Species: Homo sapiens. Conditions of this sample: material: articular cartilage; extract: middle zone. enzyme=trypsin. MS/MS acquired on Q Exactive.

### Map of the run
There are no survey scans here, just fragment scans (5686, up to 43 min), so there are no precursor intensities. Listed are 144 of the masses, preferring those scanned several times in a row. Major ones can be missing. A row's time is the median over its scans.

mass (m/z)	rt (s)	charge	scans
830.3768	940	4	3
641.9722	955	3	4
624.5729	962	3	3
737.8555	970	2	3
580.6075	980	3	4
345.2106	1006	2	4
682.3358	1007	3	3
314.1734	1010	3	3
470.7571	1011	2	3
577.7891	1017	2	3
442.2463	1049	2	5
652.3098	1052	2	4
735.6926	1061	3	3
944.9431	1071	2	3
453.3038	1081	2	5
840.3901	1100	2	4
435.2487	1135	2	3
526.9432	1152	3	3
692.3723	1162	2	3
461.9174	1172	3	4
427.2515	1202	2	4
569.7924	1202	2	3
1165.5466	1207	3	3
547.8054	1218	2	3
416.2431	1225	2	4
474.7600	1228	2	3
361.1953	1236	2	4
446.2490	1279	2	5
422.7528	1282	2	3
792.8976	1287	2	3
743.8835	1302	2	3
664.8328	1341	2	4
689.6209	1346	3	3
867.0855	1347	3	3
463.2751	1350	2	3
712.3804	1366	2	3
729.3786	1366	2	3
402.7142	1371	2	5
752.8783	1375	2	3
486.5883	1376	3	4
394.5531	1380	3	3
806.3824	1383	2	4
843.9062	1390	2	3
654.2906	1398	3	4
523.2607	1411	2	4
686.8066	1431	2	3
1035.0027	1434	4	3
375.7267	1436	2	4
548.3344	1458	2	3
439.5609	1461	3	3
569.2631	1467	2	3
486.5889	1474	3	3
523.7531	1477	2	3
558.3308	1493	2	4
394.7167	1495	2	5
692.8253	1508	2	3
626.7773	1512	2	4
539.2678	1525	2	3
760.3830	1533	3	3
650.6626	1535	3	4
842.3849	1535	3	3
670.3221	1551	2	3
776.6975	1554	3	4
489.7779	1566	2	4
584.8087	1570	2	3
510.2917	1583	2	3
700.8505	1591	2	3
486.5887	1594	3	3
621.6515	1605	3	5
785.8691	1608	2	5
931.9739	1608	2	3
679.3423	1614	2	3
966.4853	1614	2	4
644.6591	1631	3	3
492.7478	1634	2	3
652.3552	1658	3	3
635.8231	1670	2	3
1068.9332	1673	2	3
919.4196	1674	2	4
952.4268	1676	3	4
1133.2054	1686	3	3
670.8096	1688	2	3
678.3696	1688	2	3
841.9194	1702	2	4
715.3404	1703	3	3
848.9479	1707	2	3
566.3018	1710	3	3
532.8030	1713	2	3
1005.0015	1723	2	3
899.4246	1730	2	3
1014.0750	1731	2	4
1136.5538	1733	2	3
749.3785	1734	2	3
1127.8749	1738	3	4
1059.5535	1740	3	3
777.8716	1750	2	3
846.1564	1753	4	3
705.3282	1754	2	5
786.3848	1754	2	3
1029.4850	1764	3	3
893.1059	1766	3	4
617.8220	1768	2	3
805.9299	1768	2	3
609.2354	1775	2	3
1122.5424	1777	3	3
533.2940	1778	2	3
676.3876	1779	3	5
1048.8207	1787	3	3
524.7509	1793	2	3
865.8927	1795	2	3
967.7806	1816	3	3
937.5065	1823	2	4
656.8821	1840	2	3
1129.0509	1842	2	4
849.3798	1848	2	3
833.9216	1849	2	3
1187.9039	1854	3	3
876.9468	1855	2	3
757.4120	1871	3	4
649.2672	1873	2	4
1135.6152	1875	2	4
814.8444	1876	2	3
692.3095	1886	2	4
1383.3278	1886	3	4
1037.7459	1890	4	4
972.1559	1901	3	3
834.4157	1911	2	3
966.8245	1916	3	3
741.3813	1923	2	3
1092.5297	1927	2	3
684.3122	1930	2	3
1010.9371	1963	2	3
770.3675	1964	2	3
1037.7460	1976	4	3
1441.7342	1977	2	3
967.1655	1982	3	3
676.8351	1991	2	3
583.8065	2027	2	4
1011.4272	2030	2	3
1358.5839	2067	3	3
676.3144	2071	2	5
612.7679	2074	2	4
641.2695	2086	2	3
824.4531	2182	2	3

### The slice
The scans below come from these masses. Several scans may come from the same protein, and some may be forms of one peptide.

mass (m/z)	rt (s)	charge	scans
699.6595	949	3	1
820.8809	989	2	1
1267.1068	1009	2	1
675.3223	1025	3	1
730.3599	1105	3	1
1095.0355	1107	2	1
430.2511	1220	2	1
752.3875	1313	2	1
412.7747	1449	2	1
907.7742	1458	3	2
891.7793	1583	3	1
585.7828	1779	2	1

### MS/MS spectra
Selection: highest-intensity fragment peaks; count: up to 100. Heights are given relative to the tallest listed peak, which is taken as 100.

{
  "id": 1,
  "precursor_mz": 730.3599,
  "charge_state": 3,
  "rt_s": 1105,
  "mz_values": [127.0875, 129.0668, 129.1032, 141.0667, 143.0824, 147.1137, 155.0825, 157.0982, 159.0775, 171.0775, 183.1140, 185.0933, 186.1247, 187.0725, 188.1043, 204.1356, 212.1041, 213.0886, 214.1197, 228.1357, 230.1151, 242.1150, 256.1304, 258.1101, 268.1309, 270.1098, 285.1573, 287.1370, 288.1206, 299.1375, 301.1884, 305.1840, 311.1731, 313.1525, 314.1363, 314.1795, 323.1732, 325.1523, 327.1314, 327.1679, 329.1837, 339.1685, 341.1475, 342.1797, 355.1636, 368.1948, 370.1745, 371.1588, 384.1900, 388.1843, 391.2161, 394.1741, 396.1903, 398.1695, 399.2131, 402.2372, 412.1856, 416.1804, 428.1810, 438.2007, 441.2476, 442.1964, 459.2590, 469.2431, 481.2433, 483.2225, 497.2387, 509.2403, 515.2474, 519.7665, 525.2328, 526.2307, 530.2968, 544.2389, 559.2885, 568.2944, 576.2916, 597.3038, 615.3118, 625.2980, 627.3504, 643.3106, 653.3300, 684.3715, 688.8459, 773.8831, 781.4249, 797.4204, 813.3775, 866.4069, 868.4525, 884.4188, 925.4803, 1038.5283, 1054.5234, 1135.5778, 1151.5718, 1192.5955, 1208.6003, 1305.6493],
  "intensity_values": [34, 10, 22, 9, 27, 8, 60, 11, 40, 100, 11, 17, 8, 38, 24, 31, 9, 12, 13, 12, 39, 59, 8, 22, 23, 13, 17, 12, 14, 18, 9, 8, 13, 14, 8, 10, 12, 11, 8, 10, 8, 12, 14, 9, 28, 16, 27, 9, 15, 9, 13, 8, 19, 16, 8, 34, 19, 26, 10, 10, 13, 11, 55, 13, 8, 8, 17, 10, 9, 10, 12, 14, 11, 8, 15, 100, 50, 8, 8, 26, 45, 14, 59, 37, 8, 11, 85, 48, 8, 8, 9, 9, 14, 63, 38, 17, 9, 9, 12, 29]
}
Labelled peaks: int. GP-CO at 127.0875, int. GA at 129.0668, y_1-H2O at 129.1032, int. P[Oxidation]G-CO at 143.0824, y_1 at 147.1137, int. GP at 155.0825, int. VG at 157.0982, a_2 at 159.0775, int. P[Oxidation]G at 171.0775, int. AP[Oxidation] at 185.0933, y_2-H2O at 186.1247, b_2 at 187.0725, y_2 at 204.1356, int. TGA-H2O at 212.1041, int. GAV at 228.1357, int. TGA at 230.1151, int. GAP[Oxidation] at 242.1150, int. GPT at 256.1304, int. P[Oxidation]GS at 258.1101, int. P[Oxidation]GP at 268.1309, b_3-H2O at 270.1098, int. GAVG at 285.1573, b_3 at 288.1206, int. GAP[Oxidation]G at 299.1375, y_3 at 305.1840, int. AP[Oxidation]GA at 313.1525, y_7++ at 314.1795, int. PGPA at 323.1732, int. GPP[Oxidation]G at 325.1523, b_4-H2O at 327.1314, int. AGPT at 327.1679, int. TGAV at 329.1837, int. AP[Oxidation]GP at 339.1685, int. P[Oxidation]GAP[Oxidation] at 355.1636, a_5 at 388.1843, y_9++ at 391.2161, b_5-H2O at 398.1695, y_4 at 402.2372, int. P[Oxidation]GAP[Oxidation]G at 412.1856, b_5 at 416.1804, int. P[Oxidation]GPP[Oxidation]G at 438.2007, y_5-H2O at 441.2476, y_5 at 459.2590, int. PAGPTG at 481.2433, b_6-H2O at 497.2387, int. P[Oxidation]GAP[Oxidation]GP at 509.2403, b_6 at 515.2474, y_12++ at 519.7665, int. P[Oxidation]GPP[Oxidation]GS at 525.2328, y_6 at 530.2968, y_13-H2O++ at 559.2885, y_13++ at 568.2944, a_8 at 615.3118, b_8-H2O at 625.2980, y_7 at 627.3504, b_8 at 643.3106, y_15++ at 653.3300, y_8 at 684.3715, y_16++ at 688.8459, y_18++ at 773.8831, y_9 at 781.4249, b_10 at 813.3775, b_11-H2O at 866.4069, y_10 at 868.4525, b_11 at 884.4188, y_11 at 925.4803, y_12 at 1038.5283, y_13 at 1135.5778, y_14 at 1192.5955, y_15 at 1305.6493
Peptide call: GETGAVGAP[Oxidation]GAP[Oxidation]GPP[Oxidation]GSPGPAGPTGK 70%
From: Collagen alpha-1(II) chain (COL2A1, P02458), if the peptide is right

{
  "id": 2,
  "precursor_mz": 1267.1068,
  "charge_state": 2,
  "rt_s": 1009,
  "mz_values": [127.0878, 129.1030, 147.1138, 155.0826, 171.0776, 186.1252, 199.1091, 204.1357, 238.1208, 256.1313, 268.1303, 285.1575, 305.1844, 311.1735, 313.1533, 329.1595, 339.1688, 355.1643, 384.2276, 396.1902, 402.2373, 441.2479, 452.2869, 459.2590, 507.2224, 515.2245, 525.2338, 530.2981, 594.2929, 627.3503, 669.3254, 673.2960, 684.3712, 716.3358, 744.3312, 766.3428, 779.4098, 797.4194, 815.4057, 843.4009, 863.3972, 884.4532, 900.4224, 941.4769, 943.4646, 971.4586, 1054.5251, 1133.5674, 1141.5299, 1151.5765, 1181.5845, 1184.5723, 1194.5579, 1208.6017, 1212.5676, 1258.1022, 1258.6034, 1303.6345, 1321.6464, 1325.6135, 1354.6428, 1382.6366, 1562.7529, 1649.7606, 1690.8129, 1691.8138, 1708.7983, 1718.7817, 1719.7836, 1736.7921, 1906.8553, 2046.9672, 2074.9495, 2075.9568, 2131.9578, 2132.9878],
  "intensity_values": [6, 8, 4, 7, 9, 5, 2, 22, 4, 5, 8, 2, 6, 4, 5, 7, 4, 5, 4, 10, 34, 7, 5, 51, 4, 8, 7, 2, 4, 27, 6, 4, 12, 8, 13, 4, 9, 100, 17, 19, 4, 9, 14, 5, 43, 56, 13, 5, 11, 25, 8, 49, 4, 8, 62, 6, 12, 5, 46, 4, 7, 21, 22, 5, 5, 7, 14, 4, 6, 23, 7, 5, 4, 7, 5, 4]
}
Labelled peaks: int. GP-CO at 127.0878, y_1-H2O at 129.1030, y_1 at 147.1138, int. GP at 155.0826, int. P[Oxidation]G at 171.0776, y_2-H2O at 186.1252, int. PT at 199.1091, y_2 at 204.1357, int. GPT-H2O at 238.1208, int. GPT at 256.1313, int. P[Oxidation]GP at 268.1303, int. GAVG at 285.1575, y_3 at 305.1844, int. AP[Oxidation]GA at 313.1533, b_3 at 329.1595, int. AP[Oxidation]GP at 339.1688, int. P[Oxidation]GAP[Oxidation] at 355.1643, y_4-H2O at 384.2276, int. P[Oxidation]GPAG at 396.1902, y_4 at 402.2373, y_5-H2O at 441.2479, y_5 at 459.2590, b_5 at 515.2245, int. P[Oxidation]GPP[Oxidation]GS at 525.2338, y_6 at 530.2981, y_7 at 627.3503, b_7 at 673.2960, y_8 at 684.3712, a_8 at 716.3358, b_8 at 744.3312, y_9-H2O at 779.4098, y_9 at 797.4194, a_9 at 815.4057, b_9 at 843.4009, y_10 at 884.4532, b_10 at 900.4224, y_11 at 941.4769, a_11 at 943.4646, b_11 at 971.4586, y_12 at 1054.5251, y_13-H2O at 1133.5674, b_13 at 1141.5299, y_13 at 1151.5765, a_14 at 1184.5723, b_14-H2O at 1194.5579, y_14 at 1208.6017, b_14 at 1212.5676, precursor-H2O++ at 1258.1022, precursor-NH3++ at 1258.6034, y_15-H2O at 1303.6345, y_15 at 1321.6464, b_15 at 1325.6135, a_16 at 1354.6428, b_16 at 1382.6366, y_18 at 1562.7529, b_19 at 1649.7606, y_20 at 1690.8129, y_20 isotope at 1691.8138, a_20 at 1708.7983, b_20-H2O at 1718.7817, b_20-H2O isotope at 1719.7836, b_20 at 1736.7921, b_22 at 1906.8553, a_24 at 2046.9672, b_24 at 2074.9495, b_24 isotope at 2075.9568
Peptide call: GDRGETGAVGAP[Oxidation]GAP[Oxidation]GPP[Oxidation]GSP[Oxidation]GPAGPTGK 75%
From: Collagen alpha-1(II) chain (COL2A1, P02458), if the peptide is right

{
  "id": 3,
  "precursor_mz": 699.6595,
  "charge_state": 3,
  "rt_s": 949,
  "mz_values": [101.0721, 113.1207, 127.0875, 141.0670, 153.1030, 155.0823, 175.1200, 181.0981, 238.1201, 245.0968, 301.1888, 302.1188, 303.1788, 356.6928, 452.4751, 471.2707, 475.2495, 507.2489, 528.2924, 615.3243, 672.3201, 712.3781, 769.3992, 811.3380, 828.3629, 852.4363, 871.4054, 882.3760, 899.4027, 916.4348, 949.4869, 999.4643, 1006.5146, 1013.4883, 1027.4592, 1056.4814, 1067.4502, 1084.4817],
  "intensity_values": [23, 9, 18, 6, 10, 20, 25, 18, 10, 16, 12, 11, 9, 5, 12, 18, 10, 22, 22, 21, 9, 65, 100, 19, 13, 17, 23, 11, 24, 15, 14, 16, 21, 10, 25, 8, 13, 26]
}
Labelled peaks: immonium Q at 101.0721, int. GP-CO at 127.0875, int. GP at 155.0823, y_1 at 175.1200, int. PM[Oxidation] at 245.0968, int. GPM[Oxidation] at 302.1188, y_3 at 303.1788, y_8++ at 356.6928, y_5 at 471.2707, y_11-CH4SO++ at 475.2495, y_11++ at 507.2489, y_6 at 528.2924, y_7 at 615.3243, y_8 at 712.3781, y_9 at 769.3992, b_8-NH3 at 811.3380, b_8 at 828.3629, y_10-CH4SO at 852.4363, a_9 at 871.4054, b_9-NH3 at 882.3760, b_9 at 899.4027, y_10 at 916.4348, y_11-CH4SO at 949.4869, a_10 at 999.4643, y_12-CH4SO at 1006.5146, y_11 at 1013.4883, b_10 at 1027.4592, a_11 at 1056.4814, b_11-NH3 at 1067.4502, b_11 at 1084.4817
Peptide call: [Carbamidomethyl]-QGDRGEAGAQGPM[Oxidation]GPSGPAGAR 55%; or [Carbamidomethyl]-QGDRGEAGAQGP[Oxidation]MGPSGPAGAR 15%
Positional isomers that this scan does not fully resolve.
From: Collagen alpha-1(II) chain (COL2A1, P02458), if the peptide is right

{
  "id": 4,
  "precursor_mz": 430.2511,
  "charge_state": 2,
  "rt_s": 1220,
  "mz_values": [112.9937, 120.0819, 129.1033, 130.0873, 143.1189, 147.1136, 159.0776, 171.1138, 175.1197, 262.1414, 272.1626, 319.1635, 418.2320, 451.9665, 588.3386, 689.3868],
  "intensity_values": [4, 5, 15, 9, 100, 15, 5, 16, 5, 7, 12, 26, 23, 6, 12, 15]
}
Labelled peaks: y_1-H2O at 129.1033, y_1-NH3 at 130.0873, a_2 at 143.1189, y_1 at 147.1136, int. TG at 159.0776, b_2 at 171.1138, y_2 at 262.1414, b_3 at 272.1626, y_3 at 319.1635, y_4 at 418.2320, y_6 at 588.3386, y_7 at 689.3868
Peptide call: GITGIVGDK 99%
From: Collagen alpha-1(IX) chain (COL9A1, P20849)

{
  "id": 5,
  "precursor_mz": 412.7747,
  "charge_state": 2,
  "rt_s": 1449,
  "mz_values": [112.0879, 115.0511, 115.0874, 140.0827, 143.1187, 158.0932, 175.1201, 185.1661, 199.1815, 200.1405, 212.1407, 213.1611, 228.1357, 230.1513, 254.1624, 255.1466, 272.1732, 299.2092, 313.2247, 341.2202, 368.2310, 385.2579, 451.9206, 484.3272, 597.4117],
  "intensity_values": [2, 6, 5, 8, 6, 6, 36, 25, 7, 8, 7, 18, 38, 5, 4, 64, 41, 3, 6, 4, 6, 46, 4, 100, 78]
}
Labelled peaks: immonium R-NH3 at 112.0879, b_2 at 115.0511, y_1-NH3 at 158.0932, y_1 at 175.1201, int. LV-CO at 185.1661, a_3 at 200.1405, int. LV at 213.1611, b_3 at 228.1357, y_2-H2O at 254.1624, y_2-NH3 at 255.1466, y_2 at 272.1732, y_5++ at 299.2092, a_4 at 313.2247, b_4 at 341.2202, y_3-NH3 at 368.2310, y_3 at 385.2579, y_4 at 484.3272, y_5 at 597.4117
Peptide call: GGILVIPR 99%
From: C-type lectin domain family 3 member A (CLEC3A, O75596)

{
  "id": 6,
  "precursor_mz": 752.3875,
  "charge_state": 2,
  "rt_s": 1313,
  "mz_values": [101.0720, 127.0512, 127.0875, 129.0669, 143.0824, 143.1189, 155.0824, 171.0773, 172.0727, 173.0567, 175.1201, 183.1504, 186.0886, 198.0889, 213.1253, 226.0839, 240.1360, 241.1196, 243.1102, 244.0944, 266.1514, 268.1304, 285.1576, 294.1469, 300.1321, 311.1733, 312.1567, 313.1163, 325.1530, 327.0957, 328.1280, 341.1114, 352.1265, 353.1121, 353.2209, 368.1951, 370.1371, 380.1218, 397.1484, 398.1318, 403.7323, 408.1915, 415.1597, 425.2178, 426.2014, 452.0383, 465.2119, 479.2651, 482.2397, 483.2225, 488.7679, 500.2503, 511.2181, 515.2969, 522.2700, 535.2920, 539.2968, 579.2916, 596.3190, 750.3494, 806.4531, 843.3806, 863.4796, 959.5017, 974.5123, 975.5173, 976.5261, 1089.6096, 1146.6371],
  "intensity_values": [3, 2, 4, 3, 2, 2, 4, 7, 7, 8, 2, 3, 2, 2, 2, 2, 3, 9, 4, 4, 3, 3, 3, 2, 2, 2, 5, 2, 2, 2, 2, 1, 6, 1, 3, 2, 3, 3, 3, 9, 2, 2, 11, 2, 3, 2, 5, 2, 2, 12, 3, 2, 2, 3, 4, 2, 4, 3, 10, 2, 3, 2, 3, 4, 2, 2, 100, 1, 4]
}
Labelled peaks: int. GA-CO at 101.0720, int. GP-CO at 127.0875, int. GA at 129.0669, int. P[Oxidation]G-CO at 143.0824, int. GP at 155.0824, int. P[Oxidation]G at 171.0773, int. NG at 172.0727, b_2 at 173.0567, y_1 at 175.1201, int. AN at 186.0886, b_3-H2O at 226.0839, int. GAN at 243.1102, b_3 at 244.0944, int. P[Oxidation]GP at 268.1304, int. NGI at 285.1576, int. GANG at 300.1321, int. GPP[Oxidation]G at 325.1530, b_4-NH3 at 341.1114, b_5-H2O at 397.1484, b_5-NH3 at 398.1318, y_8++ at 403.7323, b_5 at 415.1597, y_4-NH3 at 425.2178, y_10++ at 488.7679, b_6-NH3 at 511.2181, y_5-NH3 at 522.2700, int. P[Oxidation]GPIGP at 535.2920, y_5 at 539.2968, y_6-NH3 at 579.2916, y_6 at 596.3190, y_8 at 806.4531, y_9 at 863.4796, y_10-NH3 at 959.5017, y_10 at 976.5261, y_11 at 1089.6096, y_12 at 1146.6371
Peptide call: DGANGIP[Oxidation]GPIGPP[Oxidation]GPR 70%
From: Collagen alpha-1(II) chain (COL2A1, P02458), if the peptide is right

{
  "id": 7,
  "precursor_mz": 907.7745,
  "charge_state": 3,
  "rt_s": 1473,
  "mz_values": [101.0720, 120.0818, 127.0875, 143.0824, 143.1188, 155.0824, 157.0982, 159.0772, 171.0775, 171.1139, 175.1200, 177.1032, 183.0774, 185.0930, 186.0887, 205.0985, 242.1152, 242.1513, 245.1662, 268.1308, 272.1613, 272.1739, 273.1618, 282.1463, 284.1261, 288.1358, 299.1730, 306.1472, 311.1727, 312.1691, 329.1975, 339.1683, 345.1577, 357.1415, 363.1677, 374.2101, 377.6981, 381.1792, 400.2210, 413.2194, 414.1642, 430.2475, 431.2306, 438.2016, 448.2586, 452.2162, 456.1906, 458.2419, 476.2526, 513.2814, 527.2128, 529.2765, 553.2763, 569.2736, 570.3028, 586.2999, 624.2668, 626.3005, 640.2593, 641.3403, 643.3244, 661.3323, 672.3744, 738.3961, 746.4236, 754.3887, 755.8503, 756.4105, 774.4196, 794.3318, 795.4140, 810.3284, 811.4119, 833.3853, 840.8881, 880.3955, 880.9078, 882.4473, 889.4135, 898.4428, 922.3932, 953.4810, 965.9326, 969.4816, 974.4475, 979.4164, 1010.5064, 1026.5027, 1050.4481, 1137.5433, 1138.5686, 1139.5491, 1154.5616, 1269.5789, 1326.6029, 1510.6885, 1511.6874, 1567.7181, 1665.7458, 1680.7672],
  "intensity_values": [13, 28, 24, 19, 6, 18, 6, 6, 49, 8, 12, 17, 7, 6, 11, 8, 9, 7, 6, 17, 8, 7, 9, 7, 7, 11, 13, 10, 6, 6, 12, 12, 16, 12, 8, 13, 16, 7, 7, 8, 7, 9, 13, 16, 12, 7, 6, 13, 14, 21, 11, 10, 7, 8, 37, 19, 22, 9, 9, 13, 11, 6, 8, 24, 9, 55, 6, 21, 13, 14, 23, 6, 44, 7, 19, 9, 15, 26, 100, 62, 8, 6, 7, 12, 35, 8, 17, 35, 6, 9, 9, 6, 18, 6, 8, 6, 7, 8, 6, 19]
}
Labelled peaks: immonium Q at 101.0720, immonium F at 120.0818, int. GP-CO at 127.0875, int. P[Oxidation]G-CO at 143.0824, int. GL-CO at 143.1188, int. GP at 155.0824, int. PS-CO at 157.0982, int. TG at 159.0772, int. P[Oxidation]G at 171.0775, int. GL at 171.1139, y_1 at 175.1200, a_2 at 177.1032, int. PS at 185.0930, int. QG at 186.0887, b_2 at 205.0985, int. GPS at 242.1152, int. LQ at 242.1513, int. P[Oxidation]GP at 268.1308, int. TGL at 272.1613, y_2 at 272.1739, b_3-H2O at 288.1358, int. GLQ at 299.1730, b_3 at 306.1472, y_3-NH3 at 312.1691, y_3 at 329.1975, int. P[Oxidation]AGP at 339.1683, b_4-H2O at 345.1577, int. PSGD at 357.1415, b_4 at 363.1677, y_8++ at 377.6981, int. P[Oxidation]GPP[Oxidation] at 381.1792, int. TGLQ at 400.2210, int. P[Oxidation]GPP[Oxidation]G at 438.2016, a_5 at 448.2586, int. PP[Oxidation]GPS at 452.2162, b_5-H2O at 458.2419, b_5 at 476.2526, y_5 at 513.2814, int. P[Oxidation]GPSGD at 527.2128, y_6-NH3 at 553.2763, y_13-NH3++ at 569.2736, y_6 at 570.3028, b_6-H2O at 586.2999, y_7 at 641.3403, b_7-H2O at 643.3244, b_7 at 661.3323, a_8 at 746.4236, y_8 at 754.3887, y_17++ at 755.8503, b_8-H2O at 756.4105, b_8 at 774.4196, y_9 at 811.4119, y_19++ at 840.8881, y_20-NH3++ at 880.9078, y_20++ at 889.4135, y_10 at 898.4428, y_22-NH3++ at 965.9326, y_11 at 969.4816, y_22++ at 974.4475, y_12 at 1026.5027, y_13 at 1154.5616, y_14 at 1269.5789, y_15 at 1326.6029, y_17 at 1510.6885, y_17 isotope at 1511.6874, y_19 at 1680.7672
Peptide call: GFTGLQGLP[Oxidation]GPP[Oxidation]GPSGDQGASGP[Oxidation]AGPSGPR 75%
From: Collagen alpha-1(II) chain (COL2A1, P02458), if the peptide is right

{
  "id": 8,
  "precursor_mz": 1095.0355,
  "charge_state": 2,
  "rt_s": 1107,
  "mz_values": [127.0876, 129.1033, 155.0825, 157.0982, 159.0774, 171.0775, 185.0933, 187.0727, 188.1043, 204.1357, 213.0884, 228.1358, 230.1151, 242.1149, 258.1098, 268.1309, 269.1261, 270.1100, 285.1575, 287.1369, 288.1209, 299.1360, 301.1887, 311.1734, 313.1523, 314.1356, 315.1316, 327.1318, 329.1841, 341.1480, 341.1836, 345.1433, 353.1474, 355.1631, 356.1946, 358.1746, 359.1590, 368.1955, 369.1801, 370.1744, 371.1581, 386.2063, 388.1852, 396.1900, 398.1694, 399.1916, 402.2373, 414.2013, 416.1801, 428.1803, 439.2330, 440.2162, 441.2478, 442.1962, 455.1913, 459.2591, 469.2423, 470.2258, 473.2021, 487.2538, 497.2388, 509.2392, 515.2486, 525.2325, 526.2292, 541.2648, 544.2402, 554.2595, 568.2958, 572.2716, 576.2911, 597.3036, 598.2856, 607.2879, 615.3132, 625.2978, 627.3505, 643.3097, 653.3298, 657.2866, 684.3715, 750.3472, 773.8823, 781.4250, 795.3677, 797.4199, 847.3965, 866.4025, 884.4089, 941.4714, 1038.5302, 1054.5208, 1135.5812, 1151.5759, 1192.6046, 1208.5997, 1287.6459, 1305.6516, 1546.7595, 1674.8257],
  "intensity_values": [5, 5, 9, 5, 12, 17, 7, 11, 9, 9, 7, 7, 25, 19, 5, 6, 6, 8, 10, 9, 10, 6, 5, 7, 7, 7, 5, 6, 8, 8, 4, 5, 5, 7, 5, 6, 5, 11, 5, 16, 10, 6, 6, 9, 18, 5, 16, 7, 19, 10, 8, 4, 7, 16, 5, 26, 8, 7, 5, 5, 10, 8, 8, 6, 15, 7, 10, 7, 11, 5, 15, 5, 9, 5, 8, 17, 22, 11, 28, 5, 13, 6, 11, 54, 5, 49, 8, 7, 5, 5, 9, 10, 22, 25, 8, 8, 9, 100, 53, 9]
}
Labelled peaks: int. PG-CO at 127.0876, y_1-H2O at 129.1033, int. PG at 155.0825, int. VG at 157.0982, a_2 at 159.0774, int. P[Oxidation]G at 171.0775, int. AP[Oxidation] at 185.0933, b_2 at 187.0727, y_2 at 204.1357, int. GAV at 228.1358, int. TGA at 230.1151, int. GAP[Oxidation] at 242.1149, int. P[Oxidation]GS at 258.1098, int. GPP[Oxidation] at 268.1309, b_3-H2O at 270.1100, int. GAVG at 285.1575, b_3 at 288.1209, int. GAP[Oxidation]G at 299.1360, int. AP[Oxidation]GA at 313.1523, int. GSP[Oxidation]G at 315.1316, b_4-H2O at 327.1318, int. TGAV at 329.1841, int. VGAP[Oxidation] at 341.1836, b_4 at 345.1433, int. PP[Oxidation]GS at 355.1631, int. ETGA at 359.1590, int. P[Oxidation]GSP[Oxidation] at 371.1581, a_5 at 388.1852, int. P[Oxidation]GAPG at 396.1900, b_5-H2O at 398.1694, y_4 at 402.2373, b_5 at 416.1801, int. P[Oxidation]GSP[Oxidation]G at 428.1803, y_5-H2O at 441.2478, y_5 at 459.2591, a_6 at 487.2538, b_6-H2O at 497.2388, int. PGPP[Oxidation]GS at 509.2392, b_6 at 515.2486, int. PP[Oxidation]GSP[Oxidation]G at 525.2325, b_7-H2O at 554.2595, b_7 at 572.2716, y_13++ at 576.2911, a_8 at 615.3132, b_8-H2O at 625.2978, y_7 at 627.3505, b_8 at 643.3097, y_15++ at 653.3298, y_8 at 684.3715, y_18++ at 773.8823, b_10-H2O at 795.3677, y_9 at 797.4199, b_11-H2O at 866.4025, b_11 at 884.4089, y_11 at 941.4714, y_12 at 1054.5208, y_13 at 1151.5759, y_14 at 1208.5997, y_15-H2O at 1287.6459, y_15 at 1305.6516, y_18 at 1546.7595, y_20 at 1674.8257
Peptide call: GETGAVGAP[Oxidation]GAPGPP[Oxidation]GSP[Oxidation]GPAGPTGK 40%; or GETGAVGAP[Oxidation]GAP[Oxidation]GPPGSP[Oxidation]GPAGPTGK 25%
Positional isomers that this scan does not fully resolve.
From: Collagen alpha-1(II) chain (COL2A1, P02458), if the peptide is right

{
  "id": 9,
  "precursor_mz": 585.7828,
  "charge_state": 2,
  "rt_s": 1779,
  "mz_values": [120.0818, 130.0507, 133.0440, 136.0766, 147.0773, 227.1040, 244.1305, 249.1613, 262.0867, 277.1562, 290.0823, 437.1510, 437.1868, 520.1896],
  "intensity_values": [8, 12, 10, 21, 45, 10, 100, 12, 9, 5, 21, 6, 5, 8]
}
Labelled peaks: immonium F at 120.0818, y_1-NH3 at 130.0507, immonium C(cam) at 133.0440, immonium Y at 136.0766, y_1 at 147.0773, y_2-NH3 at 227.1040, y_2 at 244.1305, a_2 at 249.1613, int. C[Carbamidomethyl]E-CO at 262.0867, b_2 at 277.1562, int. C[Carbamidomethyl]E at 290.0823, int. C[Carbamidomethyl]EF at 437.1510, b_3 at 437.1868
Peptide call: YIC[Carbamidomethyl]EFTIPQ 98%
From: C-type lectin domain family 3 member A (CLEC3A, O75596)

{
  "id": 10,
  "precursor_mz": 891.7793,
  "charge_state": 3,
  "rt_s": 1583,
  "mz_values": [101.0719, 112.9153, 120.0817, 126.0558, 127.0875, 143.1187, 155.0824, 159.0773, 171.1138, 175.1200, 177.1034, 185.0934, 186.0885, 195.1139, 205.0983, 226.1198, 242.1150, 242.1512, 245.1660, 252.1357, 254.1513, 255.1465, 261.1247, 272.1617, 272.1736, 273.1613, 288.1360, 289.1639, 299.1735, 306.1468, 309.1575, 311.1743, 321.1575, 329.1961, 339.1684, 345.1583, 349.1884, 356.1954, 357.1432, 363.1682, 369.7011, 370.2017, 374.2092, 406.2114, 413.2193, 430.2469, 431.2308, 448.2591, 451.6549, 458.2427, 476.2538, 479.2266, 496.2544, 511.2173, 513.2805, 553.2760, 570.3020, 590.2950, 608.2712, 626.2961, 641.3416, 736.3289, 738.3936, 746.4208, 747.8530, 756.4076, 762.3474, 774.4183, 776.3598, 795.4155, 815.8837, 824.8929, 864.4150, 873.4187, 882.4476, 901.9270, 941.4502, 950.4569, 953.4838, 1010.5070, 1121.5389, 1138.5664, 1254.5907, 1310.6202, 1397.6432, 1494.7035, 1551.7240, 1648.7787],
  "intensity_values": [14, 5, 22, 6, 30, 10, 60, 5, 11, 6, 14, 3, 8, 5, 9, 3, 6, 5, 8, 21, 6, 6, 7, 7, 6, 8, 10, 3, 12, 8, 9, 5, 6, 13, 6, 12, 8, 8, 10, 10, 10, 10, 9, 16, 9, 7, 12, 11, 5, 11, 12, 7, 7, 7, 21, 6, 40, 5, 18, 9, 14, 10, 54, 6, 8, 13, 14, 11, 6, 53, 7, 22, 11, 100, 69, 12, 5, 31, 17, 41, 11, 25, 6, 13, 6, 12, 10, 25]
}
Labelled peaks: immonium Q at 101.0719, immonium F at 120.0817, int. PG-CO at 127.0875, int. GL-CO at 143.1187, int. PG at 155.0824, int. TG at 159.0773, int. GL at 171.1138, y_1 at 175.1200, a_2 at 177.1034, int. PS at 185.0934, int. QG at 186.0885, int. PP at 195.1139, b_2 at 205.0983, int. GPA at 226.1198, int. GPS at 242.1150, int. LQ at 242.1512, int. PGP at 252.1357, int. TGL-H2O at 254.1513, y_2-NH3 at 255.1465, int. TGL at 272.1617, y_2 at 272.1736, b_3-H2O at 288.1360, int. GLQ at 299.1735, b_3 at 306.1468, int. GPPG at 309.1575, y_3 at 329.1961, int. PGPS at 339.1684, b_4-H2O at 345.1583, int. PGPP at 349.1884, int. GLQG at 356.1954, int. PSGD at 357.1432, b_4 at 363.1682, y_8++ at 369.7011, int. PGPPG at 406.2114, a_5 at 448.2591, b_5-H2O at 458.2427, b_5 at 476.2538, y_5-NH3 at 496.2544, int. PGPSGD at 511.2173, y_5 at 513.2805, y_6-NH3 at 553.2760, y_6 at 570.3020, y_7 at 641.3416, y_8 at 738.3936, a_8 at 746.4208, y_17++ at 747.8530, b_8-H2O at 756.4076, b_8 at 774.4183, y_18++ at 776.3598, y_9 at 795.4155, y_19-H2O++ at 815.8837, y_19++ at 824.8929, y_20-H2O++ at 864.4150, y_20++ at 873.4187, y_10 at 882.4476, y_21++ at 901.9270, y_22-H2O++ at 941.4502, y_22++ at 950.4569, y_11 at 953.4838, y_12 at 1010.5070, y_13-NH3 at 1121.5389, y_13 at 1138.5664, y_15 at 1310.6202, y_16 at 1397.6432, y_17 at 1494.7035, y_18 at 1551.7240, y_19 at 1648.7787
Peptide call: GFTGLQGLPGPPGPSGDQGASGPAGPSGPR 99%
From: Collagen alpha-1(II) chain (COL2A1, P02458)

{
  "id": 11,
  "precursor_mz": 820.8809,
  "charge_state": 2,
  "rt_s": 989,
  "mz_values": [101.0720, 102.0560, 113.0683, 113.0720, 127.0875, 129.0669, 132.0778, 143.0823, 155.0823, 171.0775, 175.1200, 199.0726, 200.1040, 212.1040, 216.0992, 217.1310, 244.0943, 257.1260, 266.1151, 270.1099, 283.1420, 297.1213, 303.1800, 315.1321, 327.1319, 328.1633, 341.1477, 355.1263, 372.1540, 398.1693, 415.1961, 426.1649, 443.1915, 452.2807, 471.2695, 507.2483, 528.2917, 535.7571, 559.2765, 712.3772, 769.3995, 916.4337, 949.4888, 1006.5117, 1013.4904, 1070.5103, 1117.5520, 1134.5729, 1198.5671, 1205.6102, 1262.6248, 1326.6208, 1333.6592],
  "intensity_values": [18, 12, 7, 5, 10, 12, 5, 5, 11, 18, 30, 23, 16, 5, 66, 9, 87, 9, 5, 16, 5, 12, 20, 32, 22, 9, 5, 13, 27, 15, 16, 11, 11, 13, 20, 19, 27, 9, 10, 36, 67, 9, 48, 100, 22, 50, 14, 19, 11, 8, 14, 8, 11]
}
Labelled peaks: immonium Q at 101.0720, immonium E at 102.0560, int. GP-CO at 127.0875, int. AG at 129.0669, int. GP at 155.0823, y_1 at 175.1200, int. AQ at 200.1040, a_2 at 216.0992, b_2 at 244.0943, int. GAQ at 257.1260, int. QGP at 283.1420, b_3-H2O at 297.1213, y_3 at 303.1800, b_3 at 315.1321, int. AGAQ at 328.1633, b_4 at 372.1540, a_5 at 415.1961, b_5 at 443.1915, y_5 at 471.2695, y_11++ at 507.2483, y_6 at 528.2917, y_12++ at 535.7571, y_8 at 712.3772, y_9 at 769.3995, y_10 at 916.4337, y_11-CH4SO at 949.4888, y_12-CH4SO at 1006.5117, y_11 at 1013.4904, y_12 at 1070.5103, y_13-CH4SO at 1134.5729, y_13 at 1198.5671, y_14-CH4SO at 1205.6102, y_15-CH4SO at 1262.6248, y_15 at 1326.6208
Peptide call: [Carbamidomethyl]-GEAGAQGPM[Oxidation]GPSGPAGAR 60%
From: Collagen alpha-1(II) chain (COL2A1, P02458), if the peptide is right

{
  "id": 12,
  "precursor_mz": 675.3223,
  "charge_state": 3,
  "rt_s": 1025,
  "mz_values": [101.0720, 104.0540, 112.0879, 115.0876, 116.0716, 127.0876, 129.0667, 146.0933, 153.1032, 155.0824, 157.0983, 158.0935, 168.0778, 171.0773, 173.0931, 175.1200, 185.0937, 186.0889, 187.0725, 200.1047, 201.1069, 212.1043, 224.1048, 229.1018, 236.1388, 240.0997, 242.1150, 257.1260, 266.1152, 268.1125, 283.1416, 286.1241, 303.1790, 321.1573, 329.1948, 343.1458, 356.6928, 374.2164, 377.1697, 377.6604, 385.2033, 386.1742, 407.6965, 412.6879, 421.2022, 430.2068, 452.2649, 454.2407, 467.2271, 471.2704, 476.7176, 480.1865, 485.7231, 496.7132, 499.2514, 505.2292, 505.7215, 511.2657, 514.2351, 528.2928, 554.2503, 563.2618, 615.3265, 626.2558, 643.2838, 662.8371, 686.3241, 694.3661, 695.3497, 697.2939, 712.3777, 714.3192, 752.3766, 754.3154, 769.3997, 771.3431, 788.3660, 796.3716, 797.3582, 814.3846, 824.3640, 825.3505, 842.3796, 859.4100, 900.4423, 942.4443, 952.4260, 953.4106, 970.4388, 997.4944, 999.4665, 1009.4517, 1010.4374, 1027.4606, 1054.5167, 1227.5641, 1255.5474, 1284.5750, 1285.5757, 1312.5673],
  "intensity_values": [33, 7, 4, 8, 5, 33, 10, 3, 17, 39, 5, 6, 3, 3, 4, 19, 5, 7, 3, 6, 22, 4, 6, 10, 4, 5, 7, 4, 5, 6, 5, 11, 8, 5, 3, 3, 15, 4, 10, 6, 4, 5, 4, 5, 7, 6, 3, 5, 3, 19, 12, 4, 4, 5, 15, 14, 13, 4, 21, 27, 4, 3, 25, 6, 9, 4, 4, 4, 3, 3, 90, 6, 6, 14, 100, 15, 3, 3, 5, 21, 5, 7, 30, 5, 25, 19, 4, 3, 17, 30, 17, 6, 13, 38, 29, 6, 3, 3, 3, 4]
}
Labelled peaks: a_1 at 101.0720, immonium M at 104.0540, immonium R-NH3 at 112.0879, int. GP-CO at 127.0876, int. AG at 129.0667, int. GP at 155.0824, int. PS-CO at 157.0983, a_2 at 158.0935, b_2-H2O at 168.0778, y_1 at 175.1200, int. PS at 185.0937, b_2 at 186.0889, int. GE at 187.0725, int. AQ at 200.1047, int. PM-CO at 201.1069, int. GPS-H2O at 224.1048, int. PM at 229.1018, y_5++ at 236.1388, int. GPS at 242.1150, int. GAQ at 257.1260, int. QGP at 283.1416, int. GPM at 286.1241, y_3 at 303.1790, int. GPMG at 343.1458, y_8++ at 356.6928, y_4 at 374.2164, b_8-H2O++ at 377.1697, b_8-NH3++ at 377.6604, y_9++ at 385.2033, b_8++ at 386.1742, b_9-H2O++ at 412.6879, y_5-NH3 at 454.2407, int. PSGPAG at 467.2271, y_5 at 471.2704, b_10-H2O++ at 476.7176, b_10++ at 485.7231, y_11++ at 499.2514, b_11-H2O++ at 505.2292, b_11-NH3++ at 505.7215, y_6-NH3 at 511.2657, b_5 at 514.2351, y_6 at 528.2928, b_12-NH3++ at 554.2503, y_7 at 615.3265, b_6-NH3 at 626.2558, b_6 at 643.2838, a_7 at 686.3241, y_8-H2O at 694.3661, y_8-NH3 at 695.3497, b_7-NH3 at 697.2939, y_8 at 712.3777, b_7 at 714.3192, y_9-NH3 at 752.3766, b_8-NH3 at 754.3154, y_9 at 769.3997, b_8 at 771.3431, a_9 at 814.3846, b_9-H2O at 824.3640, b_9-NH3 at 825.3505, b_9 at 842.3796, y_10 at 900.4423, a_10 at 942.4443, b_10-H2O at 952.4260, b_10-NH3 at 953.4106, b_10 at 970.4388, y_11 at 997.4944, a_11 at 999.4665, b_11-H2O at 1009.4517, b_11-NH3 at 1010.4374, b_11 at 1027.4606, y_12 at 1054.5167, a_13 at 1227.5641, b_13 at 1255.5474, a_14 at 1284.5750, a_14 isotope at 1285.5757, b_14 at 1312.5673
Peptide call: QGDRGEAGAQGPMGPSGPAGAR 99%
From: Collagen alpha-1(II) chain (COL2A1, P02458)

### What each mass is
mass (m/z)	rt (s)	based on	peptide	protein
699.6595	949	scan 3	[Carbamidomethyl]-QGDRGEAGAQGPM[Oxidation]GPSGPAGAR (uncertain)	COL2A1, if the peptide is right
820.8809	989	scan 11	[Carbamidomethyl]-GEAGAQGPM[Oxidation]GPSGPAGAR (uncertain)	COL2A1, if the peptide is right
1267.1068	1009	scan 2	GDRGETGAVGAP[Oxidation]GAP[Oxidation]GPP[Oxidation]GSP[Oxidation]GPAGPTGK (uncertain)	COL2A1, if the peptide is right
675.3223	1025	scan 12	QGDRGEAGAQGPMGPSGPAGAR	COL2A1
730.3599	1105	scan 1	GETGAVGAP[Oxidation]GAP[Oxidation]GPP[Oxidation]GSPGPAGPTGK (uncertain)	COL2A1, if the peptide is right
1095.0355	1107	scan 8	GETGAVGAP[Oxidation]GAPGPP[Oxidation]GSP[Oxidation]GPAGPTGK (only a guess)	COL2A1, if the peptide is right
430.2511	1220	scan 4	GITGIVGDK	COL9A1
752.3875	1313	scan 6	DGANGIP[Oxidation]GPIGPP[Oxidation]GPR (uncertain)	COL2A1, if the peptide is right
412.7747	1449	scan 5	GGILVIPR	CLEC3A
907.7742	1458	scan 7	GFTGLQGLP[Oxidation]GPP[Oxidation]GPSGDQGASGP[Oxidation]AGPSGPR (uncertain)	COL2A1, if the peptide is right
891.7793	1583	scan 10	GFTGLQGLPGPPGPSGDQGASGPAGPSGPR	COL2A1
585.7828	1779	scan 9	YIC[Carbamidomethyl]EFTIPQ	CLEC3A

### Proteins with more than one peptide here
- Scans 5 and 9: 2 peptides of C-type lectin domain family 3 member A (CLEC3A, O75596). These scans cover residues 99-106 and 189-197 of its 197 residues.
- Scans 10 and 12: 2 peptides of Collagen alpha-1(II) chain (COL2A1, P02458). These scans cover residues 1085-1106 and 1134-1163 of its 1487 residues. Scans 1, 2, 3, 6, 7, 8 and 11 may belong here too.